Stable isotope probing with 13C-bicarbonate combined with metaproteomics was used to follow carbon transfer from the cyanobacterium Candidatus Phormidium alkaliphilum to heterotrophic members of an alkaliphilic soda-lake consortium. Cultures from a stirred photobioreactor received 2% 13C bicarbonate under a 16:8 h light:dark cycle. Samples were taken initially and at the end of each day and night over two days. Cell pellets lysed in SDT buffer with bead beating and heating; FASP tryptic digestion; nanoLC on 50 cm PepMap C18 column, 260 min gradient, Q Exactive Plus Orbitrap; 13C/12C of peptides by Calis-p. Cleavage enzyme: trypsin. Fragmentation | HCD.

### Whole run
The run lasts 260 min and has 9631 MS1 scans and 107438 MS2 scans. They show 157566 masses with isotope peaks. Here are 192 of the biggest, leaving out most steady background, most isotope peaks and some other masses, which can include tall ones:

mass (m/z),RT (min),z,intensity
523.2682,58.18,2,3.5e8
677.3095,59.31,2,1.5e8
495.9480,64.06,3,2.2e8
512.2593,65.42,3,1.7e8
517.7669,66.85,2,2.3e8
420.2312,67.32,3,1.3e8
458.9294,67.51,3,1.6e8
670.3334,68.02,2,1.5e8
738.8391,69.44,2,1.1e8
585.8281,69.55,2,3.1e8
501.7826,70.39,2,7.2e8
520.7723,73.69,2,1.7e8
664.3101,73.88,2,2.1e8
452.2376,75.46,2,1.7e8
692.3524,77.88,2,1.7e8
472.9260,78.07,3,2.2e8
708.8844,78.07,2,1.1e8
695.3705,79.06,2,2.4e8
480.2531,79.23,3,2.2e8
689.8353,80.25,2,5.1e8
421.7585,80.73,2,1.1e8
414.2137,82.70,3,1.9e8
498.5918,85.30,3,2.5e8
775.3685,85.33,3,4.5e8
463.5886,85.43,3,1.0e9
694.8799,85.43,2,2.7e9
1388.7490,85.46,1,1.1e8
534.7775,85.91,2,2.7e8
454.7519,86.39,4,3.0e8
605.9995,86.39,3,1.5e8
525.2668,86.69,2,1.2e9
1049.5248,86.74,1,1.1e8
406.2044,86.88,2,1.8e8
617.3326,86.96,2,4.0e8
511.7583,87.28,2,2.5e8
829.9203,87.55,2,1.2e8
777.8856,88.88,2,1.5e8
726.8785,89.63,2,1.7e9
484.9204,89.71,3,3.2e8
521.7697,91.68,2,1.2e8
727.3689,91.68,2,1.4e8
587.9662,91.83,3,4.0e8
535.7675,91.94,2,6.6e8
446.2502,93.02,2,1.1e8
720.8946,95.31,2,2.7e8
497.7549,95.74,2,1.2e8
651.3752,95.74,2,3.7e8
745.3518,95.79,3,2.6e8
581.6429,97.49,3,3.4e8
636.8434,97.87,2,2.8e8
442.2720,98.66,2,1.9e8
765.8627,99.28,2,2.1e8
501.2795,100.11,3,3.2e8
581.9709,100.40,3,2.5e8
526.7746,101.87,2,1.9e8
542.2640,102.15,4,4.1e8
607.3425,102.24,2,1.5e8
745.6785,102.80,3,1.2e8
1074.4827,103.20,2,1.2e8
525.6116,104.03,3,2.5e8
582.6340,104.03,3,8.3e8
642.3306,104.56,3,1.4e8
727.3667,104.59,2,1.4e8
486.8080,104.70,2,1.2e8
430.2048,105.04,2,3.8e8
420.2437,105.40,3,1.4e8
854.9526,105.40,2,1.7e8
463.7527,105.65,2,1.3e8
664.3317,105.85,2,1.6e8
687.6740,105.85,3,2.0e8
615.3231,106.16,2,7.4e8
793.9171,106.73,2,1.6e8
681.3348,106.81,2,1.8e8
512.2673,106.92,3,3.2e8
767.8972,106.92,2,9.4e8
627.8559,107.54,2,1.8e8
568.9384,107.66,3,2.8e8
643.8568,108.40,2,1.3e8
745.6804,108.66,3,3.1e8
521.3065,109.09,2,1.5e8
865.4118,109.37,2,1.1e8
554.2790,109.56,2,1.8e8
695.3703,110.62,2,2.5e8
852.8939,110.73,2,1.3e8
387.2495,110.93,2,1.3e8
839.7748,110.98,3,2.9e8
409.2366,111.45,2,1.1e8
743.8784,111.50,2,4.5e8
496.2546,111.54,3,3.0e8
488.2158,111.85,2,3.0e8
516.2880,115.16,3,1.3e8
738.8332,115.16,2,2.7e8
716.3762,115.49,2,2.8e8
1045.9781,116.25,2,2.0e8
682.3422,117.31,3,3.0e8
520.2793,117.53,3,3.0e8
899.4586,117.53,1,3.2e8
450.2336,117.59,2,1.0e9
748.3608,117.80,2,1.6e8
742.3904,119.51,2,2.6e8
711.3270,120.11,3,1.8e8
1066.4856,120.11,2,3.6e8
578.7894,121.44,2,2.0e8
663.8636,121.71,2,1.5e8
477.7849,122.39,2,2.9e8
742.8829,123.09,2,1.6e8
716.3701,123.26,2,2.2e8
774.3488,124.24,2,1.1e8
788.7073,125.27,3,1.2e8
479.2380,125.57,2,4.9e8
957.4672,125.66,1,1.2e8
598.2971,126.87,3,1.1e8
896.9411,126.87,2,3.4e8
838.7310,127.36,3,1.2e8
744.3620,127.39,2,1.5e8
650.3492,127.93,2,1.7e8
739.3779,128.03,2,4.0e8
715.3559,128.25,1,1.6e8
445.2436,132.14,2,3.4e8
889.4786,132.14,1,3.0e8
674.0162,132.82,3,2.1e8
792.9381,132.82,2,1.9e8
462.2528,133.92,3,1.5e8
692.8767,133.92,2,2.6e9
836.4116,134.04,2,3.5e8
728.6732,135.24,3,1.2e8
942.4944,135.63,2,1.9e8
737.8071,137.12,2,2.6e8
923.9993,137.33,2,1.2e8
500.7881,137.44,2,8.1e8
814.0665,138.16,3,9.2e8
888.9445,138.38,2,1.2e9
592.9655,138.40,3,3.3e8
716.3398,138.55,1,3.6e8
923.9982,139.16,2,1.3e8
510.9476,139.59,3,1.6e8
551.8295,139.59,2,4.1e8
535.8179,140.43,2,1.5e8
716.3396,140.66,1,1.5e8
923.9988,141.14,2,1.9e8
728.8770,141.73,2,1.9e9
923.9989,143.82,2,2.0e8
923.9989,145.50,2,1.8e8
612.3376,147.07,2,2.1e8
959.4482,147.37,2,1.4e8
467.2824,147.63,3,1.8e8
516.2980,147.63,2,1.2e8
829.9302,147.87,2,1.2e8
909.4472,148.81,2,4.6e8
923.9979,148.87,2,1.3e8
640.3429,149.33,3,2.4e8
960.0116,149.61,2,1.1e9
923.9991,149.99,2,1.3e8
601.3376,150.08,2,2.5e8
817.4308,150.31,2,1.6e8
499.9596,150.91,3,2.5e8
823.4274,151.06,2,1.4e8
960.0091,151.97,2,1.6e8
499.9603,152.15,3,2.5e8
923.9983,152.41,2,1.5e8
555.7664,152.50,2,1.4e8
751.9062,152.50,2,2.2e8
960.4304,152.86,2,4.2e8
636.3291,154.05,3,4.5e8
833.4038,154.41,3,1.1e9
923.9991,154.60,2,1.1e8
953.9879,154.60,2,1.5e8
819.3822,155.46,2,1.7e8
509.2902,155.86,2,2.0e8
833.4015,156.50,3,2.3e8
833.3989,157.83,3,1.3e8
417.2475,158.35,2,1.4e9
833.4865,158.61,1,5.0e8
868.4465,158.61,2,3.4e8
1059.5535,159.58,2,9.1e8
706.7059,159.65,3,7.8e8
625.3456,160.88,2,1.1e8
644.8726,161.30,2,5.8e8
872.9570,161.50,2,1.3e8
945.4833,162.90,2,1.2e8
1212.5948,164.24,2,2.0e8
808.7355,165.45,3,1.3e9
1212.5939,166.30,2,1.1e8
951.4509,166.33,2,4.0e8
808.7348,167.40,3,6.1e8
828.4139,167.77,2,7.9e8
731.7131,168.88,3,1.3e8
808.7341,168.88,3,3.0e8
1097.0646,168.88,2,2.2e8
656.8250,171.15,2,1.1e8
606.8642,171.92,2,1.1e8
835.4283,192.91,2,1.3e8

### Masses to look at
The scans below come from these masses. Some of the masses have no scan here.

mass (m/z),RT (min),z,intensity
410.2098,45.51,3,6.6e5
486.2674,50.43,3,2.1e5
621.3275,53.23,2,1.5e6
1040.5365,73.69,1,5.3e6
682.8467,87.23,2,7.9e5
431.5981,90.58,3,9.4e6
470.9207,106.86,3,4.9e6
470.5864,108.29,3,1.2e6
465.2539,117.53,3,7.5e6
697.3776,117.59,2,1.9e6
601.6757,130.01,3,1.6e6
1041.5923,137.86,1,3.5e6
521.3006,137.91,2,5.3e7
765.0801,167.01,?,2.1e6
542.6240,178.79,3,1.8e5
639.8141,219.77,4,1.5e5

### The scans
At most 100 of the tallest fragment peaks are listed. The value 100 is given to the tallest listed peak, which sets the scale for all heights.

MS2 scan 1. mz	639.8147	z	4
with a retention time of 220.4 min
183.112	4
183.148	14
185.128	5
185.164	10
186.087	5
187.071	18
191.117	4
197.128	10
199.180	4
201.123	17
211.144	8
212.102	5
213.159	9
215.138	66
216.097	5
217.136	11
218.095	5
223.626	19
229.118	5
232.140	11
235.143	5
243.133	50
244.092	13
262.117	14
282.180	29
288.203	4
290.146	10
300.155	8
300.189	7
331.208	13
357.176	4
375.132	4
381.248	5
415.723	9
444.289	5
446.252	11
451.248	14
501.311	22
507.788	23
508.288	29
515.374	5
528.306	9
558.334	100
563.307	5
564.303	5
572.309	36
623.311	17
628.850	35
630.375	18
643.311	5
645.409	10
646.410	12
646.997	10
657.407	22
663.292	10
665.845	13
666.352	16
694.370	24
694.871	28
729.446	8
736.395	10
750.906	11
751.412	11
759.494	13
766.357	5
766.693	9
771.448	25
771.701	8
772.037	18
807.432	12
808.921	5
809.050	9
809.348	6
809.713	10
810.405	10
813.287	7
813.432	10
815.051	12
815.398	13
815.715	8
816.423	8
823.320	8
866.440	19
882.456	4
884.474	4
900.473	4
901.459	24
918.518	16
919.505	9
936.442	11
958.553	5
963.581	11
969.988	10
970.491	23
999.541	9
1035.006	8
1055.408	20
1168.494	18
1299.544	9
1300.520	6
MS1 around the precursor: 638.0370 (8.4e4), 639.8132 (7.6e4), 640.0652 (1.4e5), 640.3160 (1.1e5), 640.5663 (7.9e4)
Assignment: LENMEHADDIMLELAGIVDRDR via the M+1 peak - very strong
Peak annotations:
215.138,a2
223.626,y3++
243.133,b2
290.146,y2
357.176,b3
375.132,int ENM
415.723,y7++
451.248,y8++
507.788,y9++
508.288,y9++ isotope
563.307,y10-H2O++
572.309,y10++
628.850,y11++
643.311,y5-NH3
646.997,y17+++
694.370,y12++
694.871,y12++ isotope
750.906,y13++
751.412,y13++ isotope
771.701,y20+++
772.037,y20+++ isotope
901.459,y16++
969.988,y17++
970.491,y17++ isotope
1055.408,b9
1168.494,b10
1299.544,b11

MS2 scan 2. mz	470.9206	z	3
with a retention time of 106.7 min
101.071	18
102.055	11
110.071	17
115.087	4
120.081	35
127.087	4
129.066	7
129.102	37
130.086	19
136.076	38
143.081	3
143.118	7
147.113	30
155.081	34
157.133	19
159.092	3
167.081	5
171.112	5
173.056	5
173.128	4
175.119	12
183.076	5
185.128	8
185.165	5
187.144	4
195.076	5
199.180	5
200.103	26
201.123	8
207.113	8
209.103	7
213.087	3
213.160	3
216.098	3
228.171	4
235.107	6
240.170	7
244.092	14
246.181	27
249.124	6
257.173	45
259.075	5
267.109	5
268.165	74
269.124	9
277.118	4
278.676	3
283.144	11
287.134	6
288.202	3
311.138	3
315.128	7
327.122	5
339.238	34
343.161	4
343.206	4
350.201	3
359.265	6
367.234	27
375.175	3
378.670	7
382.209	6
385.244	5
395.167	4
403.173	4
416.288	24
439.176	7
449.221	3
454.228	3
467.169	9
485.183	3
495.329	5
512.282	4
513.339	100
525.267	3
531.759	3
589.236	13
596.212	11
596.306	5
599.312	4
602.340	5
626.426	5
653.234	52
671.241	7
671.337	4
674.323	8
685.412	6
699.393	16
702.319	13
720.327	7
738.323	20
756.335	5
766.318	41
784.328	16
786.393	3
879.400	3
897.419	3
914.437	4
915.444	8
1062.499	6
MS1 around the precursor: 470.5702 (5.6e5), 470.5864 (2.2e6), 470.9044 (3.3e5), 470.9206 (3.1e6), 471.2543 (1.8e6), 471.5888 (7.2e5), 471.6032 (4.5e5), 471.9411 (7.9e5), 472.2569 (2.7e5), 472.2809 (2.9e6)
Assignment: EM[Oxidation]AHEGLLPGLVK via the M+1 peak - very strong
Peak annotations:
102.055,a1
110.071,Imm-H
129.102,y1-H2O
130.086,y1-NH3
147.113,y1
213.087,b2-CH4SO
228.171,y2-H2O
246.181,y2
257.173,y5++
259.075,b2-H2O
268.165,int LPG
327.122,b6-H2O++
359.265,y3
367.234,int PGLV
395.167,int AHEG
416.288,y4
467.169,b4-H2O
485.183,b4
513.339,y5
596.212,b5-H2O
626.426,y6
653.234,b6-H2O
671.241,b6
720.327,b7-CH4SO
756.335,a7
766.318,b7-H2O
784.328,b7
879.400,b8-H2O
897.419,b8

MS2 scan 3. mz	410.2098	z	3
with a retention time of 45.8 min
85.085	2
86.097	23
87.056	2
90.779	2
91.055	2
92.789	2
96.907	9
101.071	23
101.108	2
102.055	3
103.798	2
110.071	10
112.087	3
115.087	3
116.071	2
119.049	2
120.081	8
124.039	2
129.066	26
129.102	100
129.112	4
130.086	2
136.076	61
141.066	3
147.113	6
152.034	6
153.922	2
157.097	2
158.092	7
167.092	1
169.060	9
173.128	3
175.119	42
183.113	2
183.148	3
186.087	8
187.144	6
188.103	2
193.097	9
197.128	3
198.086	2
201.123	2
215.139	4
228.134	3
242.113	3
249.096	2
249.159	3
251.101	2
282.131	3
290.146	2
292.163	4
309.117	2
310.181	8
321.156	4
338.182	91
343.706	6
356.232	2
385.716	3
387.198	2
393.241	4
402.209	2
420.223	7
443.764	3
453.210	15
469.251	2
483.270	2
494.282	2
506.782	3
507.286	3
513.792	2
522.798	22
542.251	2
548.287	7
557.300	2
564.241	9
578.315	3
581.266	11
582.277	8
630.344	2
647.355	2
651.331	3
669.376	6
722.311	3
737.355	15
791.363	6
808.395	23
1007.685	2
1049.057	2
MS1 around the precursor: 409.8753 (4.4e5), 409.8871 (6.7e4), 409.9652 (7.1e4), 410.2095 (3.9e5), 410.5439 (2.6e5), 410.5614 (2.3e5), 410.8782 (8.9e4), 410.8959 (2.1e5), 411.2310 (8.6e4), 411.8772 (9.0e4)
Assignment: AGYKAGVQDYR via the M+1 peak - very strong
Peak annotations:
101.071,a2
101.108,Imm-K
112.087,Imm-R-NH3
129.066,b2
129.102,int GV-CO
129.112,Imm-R
136.076,Imm-Y
157.097,int GV
158.092,y1-NH3
175.119,y1
228.134,int VQ
282.131,y4-H2O++
292.163,int YK
321.156,y2-NH3
338.182,y2
402.209,b4-H2O
420.223,b4
453.210,y3
548.287,b6
564.241,y4-NH3
581.266,y4
647.355,b7
737.355,y6
791.363,y7-NH3
808.395,y7

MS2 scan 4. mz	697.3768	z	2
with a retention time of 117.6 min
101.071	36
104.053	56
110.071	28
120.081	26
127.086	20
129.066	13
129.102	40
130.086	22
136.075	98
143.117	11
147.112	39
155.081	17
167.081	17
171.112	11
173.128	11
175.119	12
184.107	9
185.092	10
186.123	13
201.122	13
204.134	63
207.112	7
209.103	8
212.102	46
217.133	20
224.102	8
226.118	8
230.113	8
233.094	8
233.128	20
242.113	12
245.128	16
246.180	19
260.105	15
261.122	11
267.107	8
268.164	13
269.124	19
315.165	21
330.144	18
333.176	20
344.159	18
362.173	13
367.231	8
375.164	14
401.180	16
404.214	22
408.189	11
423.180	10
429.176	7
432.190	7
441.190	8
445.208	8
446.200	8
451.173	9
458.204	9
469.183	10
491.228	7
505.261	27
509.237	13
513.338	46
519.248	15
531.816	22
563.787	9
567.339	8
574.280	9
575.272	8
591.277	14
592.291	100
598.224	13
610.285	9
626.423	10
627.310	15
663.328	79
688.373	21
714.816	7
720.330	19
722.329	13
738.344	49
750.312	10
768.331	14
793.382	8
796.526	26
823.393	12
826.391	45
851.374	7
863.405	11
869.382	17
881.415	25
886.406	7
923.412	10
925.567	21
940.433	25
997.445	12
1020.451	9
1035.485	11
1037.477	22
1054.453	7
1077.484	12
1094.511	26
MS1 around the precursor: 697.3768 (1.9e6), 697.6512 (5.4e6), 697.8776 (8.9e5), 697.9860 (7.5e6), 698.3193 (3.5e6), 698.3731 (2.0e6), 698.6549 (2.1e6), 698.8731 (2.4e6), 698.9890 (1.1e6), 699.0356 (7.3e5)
Assignment: EMAHEGLLPGLVK - very strong
Peak annotations:
104.053,Imm-M
110.071,Imm-H
129.102,y1-H2O
130.086,y1-NH3
147.112,y1
233.094,a2
246.180,y2
268.164,int LPG
367.231,int PGLV
441.190,a4
451.173,b4-H2O
469.183,b4
509.237,b10-H2O++
513.338,y5
531.816,y10++
567.339,y11++
598.224,b5
626.423,y6
688.373,precursor-H2O++
768.331,b7
796.526,y8
863.405,b8-H2O
881.415,b8
925.567,y9
1035.485,b10
Probably co-isolated: FPYTTQMQGPNYASTAEGK (3+), giving y2 204.134, b2 245.128, y3 333.176, y4 404.214, b3 408.189, y5 505.261, y6 592.291, b5 610.285, y7 663.328, b6 738.344, y8 826.391, b7 869.382, y9 940.433, b8 997.445, y11 1094.511

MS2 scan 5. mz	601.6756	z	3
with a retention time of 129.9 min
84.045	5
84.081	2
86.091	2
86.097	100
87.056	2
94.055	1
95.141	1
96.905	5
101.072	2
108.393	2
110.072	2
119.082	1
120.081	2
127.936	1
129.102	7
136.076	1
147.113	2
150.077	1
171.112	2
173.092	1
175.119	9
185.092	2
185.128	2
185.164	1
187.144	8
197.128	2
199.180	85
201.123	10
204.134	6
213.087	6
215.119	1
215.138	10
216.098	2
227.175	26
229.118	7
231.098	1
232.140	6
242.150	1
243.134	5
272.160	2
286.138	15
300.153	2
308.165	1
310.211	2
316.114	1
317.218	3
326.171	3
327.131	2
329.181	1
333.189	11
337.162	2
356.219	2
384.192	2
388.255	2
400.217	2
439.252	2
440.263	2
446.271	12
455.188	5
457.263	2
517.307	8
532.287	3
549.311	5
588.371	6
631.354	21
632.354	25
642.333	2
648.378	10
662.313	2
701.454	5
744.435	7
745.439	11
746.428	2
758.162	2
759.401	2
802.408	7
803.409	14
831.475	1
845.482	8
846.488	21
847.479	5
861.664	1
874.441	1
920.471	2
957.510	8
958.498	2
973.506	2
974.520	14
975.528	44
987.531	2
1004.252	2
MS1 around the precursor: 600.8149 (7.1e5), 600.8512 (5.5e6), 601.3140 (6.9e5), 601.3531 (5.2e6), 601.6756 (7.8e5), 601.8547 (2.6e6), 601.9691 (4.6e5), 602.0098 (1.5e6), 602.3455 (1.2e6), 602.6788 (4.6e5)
Assignment: QAHVLVPDNQLSLAIGK - very strong
Peak annotations:
84.045,Imm-Q-NH3
84.081,Imm-K-NH3
86.097,Imm-L/I
87.056,Imm-N
101.072,a1
110.072,Imm-H
129.102,y1-H2O
147.113,y1
204.134,y2
242.150,int AIG
272.160,int SLA
310.211,int LVP
317.218,y3
327.131,int PDN
329.181,int QLS
337.162,b3
388.255,y4
455.188,int PDNQ
532.287,b5-NH3
549.311,b5
588.371,y6
631.354,b6-NH3
648.378,b6
701.454,y7
745.439,b7
Probably co-isolated: LIETLNAITGR (2+), giving y1 175.119, b2 227.175, y2 232.140, y3 333.189, b3 356.219, y4 446.271, b4 457.263, y5 517.307, y7 744.435, y8 845.482, y9 974.520

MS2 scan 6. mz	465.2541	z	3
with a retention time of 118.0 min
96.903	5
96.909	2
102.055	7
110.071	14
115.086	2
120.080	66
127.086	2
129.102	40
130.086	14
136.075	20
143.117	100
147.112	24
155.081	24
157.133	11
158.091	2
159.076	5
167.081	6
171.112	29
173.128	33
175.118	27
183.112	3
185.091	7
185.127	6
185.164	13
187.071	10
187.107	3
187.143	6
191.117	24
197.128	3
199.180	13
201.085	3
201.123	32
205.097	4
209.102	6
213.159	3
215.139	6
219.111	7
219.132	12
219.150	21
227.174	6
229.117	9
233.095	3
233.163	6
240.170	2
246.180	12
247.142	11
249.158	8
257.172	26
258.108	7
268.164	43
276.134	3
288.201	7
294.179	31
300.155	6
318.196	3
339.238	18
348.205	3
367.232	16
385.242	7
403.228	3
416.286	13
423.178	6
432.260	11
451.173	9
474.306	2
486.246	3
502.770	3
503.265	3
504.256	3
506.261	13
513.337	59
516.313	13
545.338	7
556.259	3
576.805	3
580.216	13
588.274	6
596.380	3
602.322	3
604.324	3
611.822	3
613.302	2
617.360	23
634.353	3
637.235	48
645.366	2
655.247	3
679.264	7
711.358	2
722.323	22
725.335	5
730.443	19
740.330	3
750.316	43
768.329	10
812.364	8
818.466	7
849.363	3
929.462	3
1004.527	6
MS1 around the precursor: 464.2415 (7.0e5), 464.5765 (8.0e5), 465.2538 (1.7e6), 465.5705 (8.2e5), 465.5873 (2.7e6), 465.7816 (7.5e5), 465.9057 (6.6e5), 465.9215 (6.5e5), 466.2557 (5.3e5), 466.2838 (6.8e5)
Same neutral mass as scan 4, in a different charge state and at about the same time. Recurring here: scan 4's b7, y1, y2 and y5.
Assignment: EMAHEGLLPGLVK - very strong
Peak annotations:
102.055,a1
110.071,Imm-H
129.102,y1-H2O
130.086,y1-NH3
147.112,y1
233.095,a2
246.180,y2
257.172,y5++
268.164,int LPG
300.155,int EGL
367.232,int PGLV
416.286,y4
451.173,b4-H2O
513.337,y5
580.216,b5-H2O
637.235,b6-H2O
655.247,b6
750.316,b7-H2O
768.329,b7

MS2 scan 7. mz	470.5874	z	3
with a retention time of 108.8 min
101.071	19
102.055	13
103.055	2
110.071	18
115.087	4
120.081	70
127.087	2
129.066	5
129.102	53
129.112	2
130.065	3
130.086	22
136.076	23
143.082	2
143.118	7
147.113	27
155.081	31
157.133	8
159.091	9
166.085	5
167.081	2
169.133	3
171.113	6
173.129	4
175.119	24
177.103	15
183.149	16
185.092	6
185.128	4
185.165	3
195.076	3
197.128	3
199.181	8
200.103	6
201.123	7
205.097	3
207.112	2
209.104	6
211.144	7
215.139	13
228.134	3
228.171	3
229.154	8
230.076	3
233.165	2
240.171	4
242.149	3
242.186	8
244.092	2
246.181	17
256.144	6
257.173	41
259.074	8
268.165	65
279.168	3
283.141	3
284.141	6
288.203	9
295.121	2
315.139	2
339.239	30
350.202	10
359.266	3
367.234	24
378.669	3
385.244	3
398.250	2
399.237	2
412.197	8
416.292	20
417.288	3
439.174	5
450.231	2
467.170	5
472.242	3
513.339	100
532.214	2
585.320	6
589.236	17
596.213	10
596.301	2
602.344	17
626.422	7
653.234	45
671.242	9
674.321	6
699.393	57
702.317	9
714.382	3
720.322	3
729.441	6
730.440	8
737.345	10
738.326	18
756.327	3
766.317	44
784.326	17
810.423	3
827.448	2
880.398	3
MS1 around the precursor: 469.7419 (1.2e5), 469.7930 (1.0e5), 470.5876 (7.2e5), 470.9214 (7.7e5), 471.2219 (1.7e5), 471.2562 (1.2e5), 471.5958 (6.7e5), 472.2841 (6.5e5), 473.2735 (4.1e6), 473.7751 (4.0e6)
Against scan 6, this peptide measures about 16.00 Da heavier. Shared peaks include scan 6's y1, y2, y5 and y5++. Moved by the same mass: that scan's b6 to 671.242, b7 to 784.326.
Assignment: EM[Oxidation]AHEGLLPGLVK - very strong
Peak annotations:
102.055,a1
110.071,Imm-H
129.102,y1-H2O
130.086,y1-NH3
147.113,y1
228.171,y2-H2O
229.154,y2-NH3
246.181,y2
257.173,y5++
259.074,b2-H2O
268.165,int LPG
359.266,y3
367.234,int PGLV
467.170,b4-H2O
513.339,y5
596.213,b5-H2O
626.422,y6
653.234,b6-H2O
671.242,b6
766.317,b7-H2O
784.326,b7

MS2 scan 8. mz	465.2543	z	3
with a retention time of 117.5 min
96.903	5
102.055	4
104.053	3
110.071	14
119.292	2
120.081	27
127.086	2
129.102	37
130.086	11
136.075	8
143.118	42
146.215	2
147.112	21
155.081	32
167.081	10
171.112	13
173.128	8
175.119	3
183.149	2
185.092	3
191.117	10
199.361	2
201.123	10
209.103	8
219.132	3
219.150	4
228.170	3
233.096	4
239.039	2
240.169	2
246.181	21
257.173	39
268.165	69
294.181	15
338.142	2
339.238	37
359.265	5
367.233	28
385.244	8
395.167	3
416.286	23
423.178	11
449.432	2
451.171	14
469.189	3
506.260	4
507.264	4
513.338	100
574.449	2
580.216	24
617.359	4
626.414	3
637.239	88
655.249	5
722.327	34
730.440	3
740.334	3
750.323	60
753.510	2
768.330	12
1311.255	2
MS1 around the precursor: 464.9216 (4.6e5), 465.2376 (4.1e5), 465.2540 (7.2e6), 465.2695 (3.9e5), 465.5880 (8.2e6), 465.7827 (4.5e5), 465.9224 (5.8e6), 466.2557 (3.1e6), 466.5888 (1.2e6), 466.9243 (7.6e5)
Same precursor as scan 6. Shared peaks include that scan's b6, b7, y1, y2, y4, y5 and y5++.
Assignment: EMAHEGLLPGLVK - very strong
Peak annotations:
102.055,a1
104.053,Imm-M
110.071,Imm-H
127.086,int PG-CO
129.102,y1-H2O
130.086,y1-NH3
143.118,int GL-CO
147.112,y1
155.081,int PG
171.112,int GL
209.103,int AH
228.170,y2-H2O
233.096,a2
246.181,y2
257.173,y5++
268.165,int LPG
338.142,int AHE
359.265,y3
367.233,int PGLV
395.167,int AHEG
416.286,y4
451.171,b4-H2O
469.189,b4
513.338,y5
580.216,b5-H2O
637.239,b6-H2O
655.249,b6
740.334,a7
750.323,b7-H2O
768.330,b7

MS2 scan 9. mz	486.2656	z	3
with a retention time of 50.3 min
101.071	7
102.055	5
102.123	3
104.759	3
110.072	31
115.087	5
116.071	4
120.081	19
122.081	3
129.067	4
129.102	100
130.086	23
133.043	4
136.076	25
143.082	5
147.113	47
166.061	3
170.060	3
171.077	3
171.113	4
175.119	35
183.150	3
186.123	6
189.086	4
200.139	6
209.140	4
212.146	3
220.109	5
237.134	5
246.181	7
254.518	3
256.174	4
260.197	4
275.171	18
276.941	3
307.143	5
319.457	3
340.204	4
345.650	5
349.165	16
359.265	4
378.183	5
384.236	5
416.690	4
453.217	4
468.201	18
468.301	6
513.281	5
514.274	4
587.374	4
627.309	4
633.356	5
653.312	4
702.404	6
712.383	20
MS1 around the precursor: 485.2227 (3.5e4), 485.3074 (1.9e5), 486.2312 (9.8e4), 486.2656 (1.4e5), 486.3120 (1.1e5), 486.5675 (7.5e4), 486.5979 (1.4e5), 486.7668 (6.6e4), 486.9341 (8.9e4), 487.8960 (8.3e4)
Assignment: unknown

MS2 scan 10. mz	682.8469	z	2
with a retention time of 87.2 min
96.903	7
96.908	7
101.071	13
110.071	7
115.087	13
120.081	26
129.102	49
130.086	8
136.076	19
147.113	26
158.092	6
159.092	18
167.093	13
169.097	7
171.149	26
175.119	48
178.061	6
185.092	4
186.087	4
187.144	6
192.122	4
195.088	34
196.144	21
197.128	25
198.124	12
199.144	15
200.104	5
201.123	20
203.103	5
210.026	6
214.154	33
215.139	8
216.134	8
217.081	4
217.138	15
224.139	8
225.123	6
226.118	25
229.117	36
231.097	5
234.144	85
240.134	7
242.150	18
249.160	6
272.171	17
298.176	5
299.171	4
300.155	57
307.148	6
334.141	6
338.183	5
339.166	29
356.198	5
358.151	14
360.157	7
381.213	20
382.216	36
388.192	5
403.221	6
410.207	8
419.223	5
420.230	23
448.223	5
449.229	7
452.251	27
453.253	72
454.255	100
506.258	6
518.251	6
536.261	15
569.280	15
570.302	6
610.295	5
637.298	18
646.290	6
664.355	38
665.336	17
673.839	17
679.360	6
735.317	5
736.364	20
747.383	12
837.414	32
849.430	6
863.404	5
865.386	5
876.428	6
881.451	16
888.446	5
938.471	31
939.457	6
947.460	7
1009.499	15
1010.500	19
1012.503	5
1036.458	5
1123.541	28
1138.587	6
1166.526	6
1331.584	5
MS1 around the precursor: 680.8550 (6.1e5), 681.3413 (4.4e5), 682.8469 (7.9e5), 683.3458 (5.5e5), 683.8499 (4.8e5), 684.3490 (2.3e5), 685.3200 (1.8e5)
Assignment: QLNATTVMTTER - very strong
Peak annotations:
101.071,a1
158.092,y1-NH3
175.119,y1
214.154,a2
224.139,b2-H2O
225.123,b2-NH3
242.150,b2
299.171,int LNA
334.141,int MTT
338.183,b3-H2O
339.166,b3-NH3
410.207,b4-NH3
506.258,y4
637.298,y5
673.839,precursor-H2O++
736.364,y6
837.414,y7
1009.499,y9
1010.500,y9 isotope
1123.541,y10

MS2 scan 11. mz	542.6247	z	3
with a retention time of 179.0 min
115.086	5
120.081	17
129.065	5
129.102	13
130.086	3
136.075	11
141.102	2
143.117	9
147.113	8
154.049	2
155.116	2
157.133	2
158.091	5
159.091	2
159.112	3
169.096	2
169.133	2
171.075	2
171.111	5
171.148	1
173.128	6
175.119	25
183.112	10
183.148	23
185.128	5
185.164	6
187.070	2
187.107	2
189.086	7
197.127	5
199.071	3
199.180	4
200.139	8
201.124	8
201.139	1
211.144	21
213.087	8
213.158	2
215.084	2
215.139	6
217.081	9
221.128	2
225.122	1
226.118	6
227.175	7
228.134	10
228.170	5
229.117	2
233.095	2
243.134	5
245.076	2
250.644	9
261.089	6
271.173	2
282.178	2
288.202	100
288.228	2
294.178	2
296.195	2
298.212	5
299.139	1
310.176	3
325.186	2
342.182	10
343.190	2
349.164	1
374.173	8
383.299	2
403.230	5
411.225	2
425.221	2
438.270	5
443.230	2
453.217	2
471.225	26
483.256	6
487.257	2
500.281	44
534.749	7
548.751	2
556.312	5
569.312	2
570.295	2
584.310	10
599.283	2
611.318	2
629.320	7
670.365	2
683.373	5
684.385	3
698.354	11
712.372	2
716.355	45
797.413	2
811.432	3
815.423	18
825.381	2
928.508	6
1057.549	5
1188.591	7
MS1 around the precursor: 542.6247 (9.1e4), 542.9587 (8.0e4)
Assignment: AGVPLMEIVSEPDIR - very strong
Peak annotations:
129.065,b2
158.091,y1-NH3
159.112,int VS-CO
169.096,int VS-H2O
169.133,int VP-CO
175.119,y1
183.148,int PL-CO
185.164,int IV-CO
187.107,int VS
189.086,int SE-CO
197.127,int VP
199.071,int SE-H2O
200.139,a3
201.124,int DI-CO
211.144,int PL
213.087,int PD
213.158,int IV
215.139,int EI-CO
217.081,int SE
225.122,int EI-H2O
228.134,b3
229.117,int DI
233.095,int ME-CO
243.134,int EI
250.644,y4++
261.089,int ME
271.173,y2-NH3
288.202,y2
325.186,b4
342.182,int PLM
374.173,int LME
403.230,y3
438.270,b5
471.225,int PLME
483.256,y4-NH3
487.257,int LMEI
500.281,y4
569.312,b6
584.310,int PLMEI
611.318,y5-H2O
629.320,y5
683.373,int PLMEIV
698.354,b7
716.355,y6
797.413,y7-H2O
811.432,b8
815.423,y7
928.508,y8
1057.549,y9
1188.591,y10

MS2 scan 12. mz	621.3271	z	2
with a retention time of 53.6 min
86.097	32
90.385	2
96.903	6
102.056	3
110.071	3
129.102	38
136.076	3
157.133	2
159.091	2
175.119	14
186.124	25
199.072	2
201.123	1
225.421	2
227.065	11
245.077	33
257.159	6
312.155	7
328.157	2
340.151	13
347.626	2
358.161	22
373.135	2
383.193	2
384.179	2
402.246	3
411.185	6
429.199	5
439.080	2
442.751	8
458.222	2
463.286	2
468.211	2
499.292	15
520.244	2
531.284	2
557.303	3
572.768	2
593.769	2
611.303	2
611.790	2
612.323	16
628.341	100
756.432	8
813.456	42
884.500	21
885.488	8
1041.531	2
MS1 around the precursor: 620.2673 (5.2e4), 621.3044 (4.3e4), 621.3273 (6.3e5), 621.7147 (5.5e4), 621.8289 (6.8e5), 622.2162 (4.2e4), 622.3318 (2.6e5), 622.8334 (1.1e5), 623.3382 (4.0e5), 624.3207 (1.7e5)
Assignment: unknown

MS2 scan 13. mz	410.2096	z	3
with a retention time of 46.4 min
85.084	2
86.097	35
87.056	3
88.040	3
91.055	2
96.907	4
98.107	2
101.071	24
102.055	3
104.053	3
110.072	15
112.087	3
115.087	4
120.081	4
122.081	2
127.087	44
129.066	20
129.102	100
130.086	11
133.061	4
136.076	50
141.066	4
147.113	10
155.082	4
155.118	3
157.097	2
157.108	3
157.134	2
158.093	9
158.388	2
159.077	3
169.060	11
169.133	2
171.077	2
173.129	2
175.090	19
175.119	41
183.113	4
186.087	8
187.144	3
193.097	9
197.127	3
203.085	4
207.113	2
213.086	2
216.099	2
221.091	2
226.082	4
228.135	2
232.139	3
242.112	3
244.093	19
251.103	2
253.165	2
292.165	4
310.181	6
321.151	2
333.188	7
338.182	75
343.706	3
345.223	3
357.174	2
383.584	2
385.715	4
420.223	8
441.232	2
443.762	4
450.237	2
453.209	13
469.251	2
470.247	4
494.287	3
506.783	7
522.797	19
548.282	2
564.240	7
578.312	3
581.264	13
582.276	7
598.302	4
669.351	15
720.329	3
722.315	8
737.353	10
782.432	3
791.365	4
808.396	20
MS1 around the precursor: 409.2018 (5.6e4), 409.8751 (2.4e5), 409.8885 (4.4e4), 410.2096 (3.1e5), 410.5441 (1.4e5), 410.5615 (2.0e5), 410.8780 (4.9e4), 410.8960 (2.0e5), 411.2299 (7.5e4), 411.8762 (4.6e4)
Assignment: AGYKAGVQDYR via the M+1 peak - very strong
Peak annotations:
88.040,Imm-D
101.071,a2
112.087,Imm-R-NH3
129.066,b2
136.076,Imm-Y
157.108,y1-H2O
158.093,y1-NH3
175.119,y1
228.135,int AGV
338.182,y2
420.223,b4
453.209,y3
548.282,b6
564.240,y4-NH3
581.264,y4
720.329,y6-NH3
737.353,y6
791.365,y7-NH3
808.396,y7

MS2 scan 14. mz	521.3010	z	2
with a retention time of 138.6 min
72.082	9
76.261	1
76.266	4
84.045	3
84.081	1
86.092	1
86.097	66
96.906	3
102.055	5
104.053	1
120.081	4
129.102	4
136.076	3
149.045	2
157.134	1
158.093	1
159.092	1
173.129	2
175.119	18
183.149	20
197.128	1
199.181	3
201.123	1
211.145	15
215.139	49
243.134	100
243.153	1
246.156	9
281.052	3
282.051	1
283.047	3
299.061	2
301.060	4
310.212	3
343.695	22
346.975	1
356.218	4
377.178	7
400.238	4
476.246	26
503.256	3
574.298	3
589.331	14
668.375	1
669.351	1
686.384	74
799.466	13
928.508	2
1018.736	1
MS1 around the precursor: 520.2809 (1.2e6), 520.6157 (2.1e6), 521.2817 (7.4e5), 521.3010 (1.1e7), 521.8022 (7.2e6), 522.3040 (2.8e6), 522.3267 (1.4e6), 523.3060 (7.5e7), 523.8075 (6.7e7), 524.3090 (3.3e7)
Assignment: LELPIVSDR - very strong
Peak annotations:
72.082,Imm-V
84.045,Imm-E-H2O
86.097,Imm-L/I
102.055,Imm-E
158.093,y1-NH3
175.119,y1
183.149,int LP-CO
211.145,int LP
215.139,a2
243.134,b2
310.212,int PIV
343.695,y6++
356.218,b3
377.178,y3
400.238,y7++
476.246,y4
589.331,y5
668.375,y6-H2O
669.351,y6-NH3
686.384,y6
799.466,y7
928.508,y8

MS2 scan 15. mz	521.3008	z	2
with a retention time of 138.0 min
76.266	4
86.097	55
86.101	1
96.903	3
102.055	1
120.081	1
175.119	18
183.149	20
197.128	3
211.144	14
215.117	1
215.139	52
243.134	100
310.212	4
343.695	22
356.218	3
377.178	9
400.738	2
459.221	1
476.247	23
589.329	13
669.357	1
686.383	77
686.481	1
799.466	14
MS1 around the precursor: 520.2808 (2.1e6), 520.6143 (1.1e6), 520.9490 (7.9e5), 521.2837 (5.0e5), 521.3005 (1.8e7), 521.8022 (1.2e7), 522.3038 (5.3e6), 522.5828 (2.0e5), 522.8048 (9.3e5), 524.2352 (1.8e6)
The same precursor as scan 14. Shared peaks include scan 14's b3, y1, y3, y4, y5, y6, y6++ and y7.
Assignment: LELPIVSDR - very strong
Peak annotations:
86.097,Imm-L/I
102.055,Imm-E
175.119,y1
183.149,int LP-CO
211.144,int LP
215.139,a2
243.134,b2
310.212,int PIV
343.695,y6++
356.218,b3
377.178,y3
459.221,y4-NH3
476.247,y4
589.329,y5
669.357,y6-NH3
686.383,y6
799.466,y7

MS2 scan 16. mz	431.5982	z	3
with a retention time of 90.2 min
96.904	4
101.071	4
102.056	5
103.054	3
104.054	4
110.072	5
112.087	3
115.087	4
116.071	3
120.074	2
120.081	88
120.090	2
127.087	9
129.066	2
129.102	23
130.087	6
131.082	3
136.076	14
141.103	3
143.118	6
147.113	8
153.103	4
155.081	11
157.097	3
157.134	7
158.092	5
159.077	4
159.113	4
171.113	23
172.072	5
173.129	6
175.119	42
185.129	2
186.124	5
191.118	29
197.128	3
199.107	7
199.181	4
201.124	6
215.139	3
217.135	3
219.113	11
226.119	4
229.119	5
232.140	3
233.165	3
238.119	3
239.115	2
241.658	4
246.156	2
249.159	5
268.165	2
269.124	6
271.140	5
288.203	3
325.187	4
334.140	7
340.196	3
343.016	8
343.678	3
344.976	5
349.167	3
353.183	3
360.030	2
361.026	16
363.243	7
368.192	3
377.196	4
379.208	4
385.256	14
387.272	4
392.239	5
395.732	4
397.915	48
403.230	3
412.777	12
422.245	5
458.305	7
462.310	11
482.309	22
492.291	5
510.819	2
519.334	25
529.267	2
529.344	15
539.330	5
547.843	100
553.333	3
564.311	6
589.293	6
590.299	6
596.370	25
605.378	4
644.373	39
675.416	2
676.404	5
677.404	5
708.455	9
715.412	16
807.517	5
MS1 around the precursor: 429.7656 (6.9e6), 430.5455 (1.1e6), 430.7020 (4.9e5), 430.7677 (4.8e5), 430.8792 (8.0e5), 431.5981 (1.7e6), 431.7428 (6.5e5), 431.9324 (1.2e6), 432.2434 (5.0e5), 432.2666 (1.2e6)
Assignment: TPGNVVALRPLR - very strong
Peak annotations:
112.087,Imm-R-NH3
158.092,y1-NH3
171.113,a2
175.119,y1
199.107,b2
238.119,b3-H2O
269.124,int PGN
271.140,int GNV
288.203,y2
363.243,y6++
368.192,int PGNV
385.256,y3
397.915,y11+++
412.777,y7++
462.310,y8++
510.819,y9-NH3++
519.334,y9++
539.330,y10-NH3++
547.843,y10++
596.370,y11++
708.455,y6-NH3
807.517,y7-NH3

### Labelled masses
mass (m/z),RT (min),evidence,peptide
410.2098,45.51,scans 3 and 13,AGYKAGVQDYR via the M+1 peak
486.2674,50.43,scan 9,no label
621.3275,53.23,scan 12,no label
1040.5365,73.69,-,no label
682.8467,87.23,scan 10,QLNATTVMTTER
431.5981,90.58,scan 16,TPGNVVALRPLR
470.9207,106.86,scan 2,EM[Oxidation]AHEGLLPGLVK via the M+1 peak
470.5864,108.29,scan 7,EM[Oxidation]AHEGLLPGLVK
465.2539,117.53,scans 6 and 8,EMAHEGLLPGLVK
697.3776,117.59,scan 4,EMAHEGLLPGLVK
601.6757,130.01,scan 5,QAHVLVPDNQLSLAIGK
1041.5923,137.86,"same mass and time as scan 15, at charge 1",LELPIVSDR
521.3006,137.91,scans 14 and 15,LELPIVSDR
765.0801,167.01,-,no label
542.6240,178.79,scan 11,AGVPLMEIVSEPDIR
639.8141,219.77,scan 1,LENMEHADDIMLELAGIVDRDR via the M+1 peak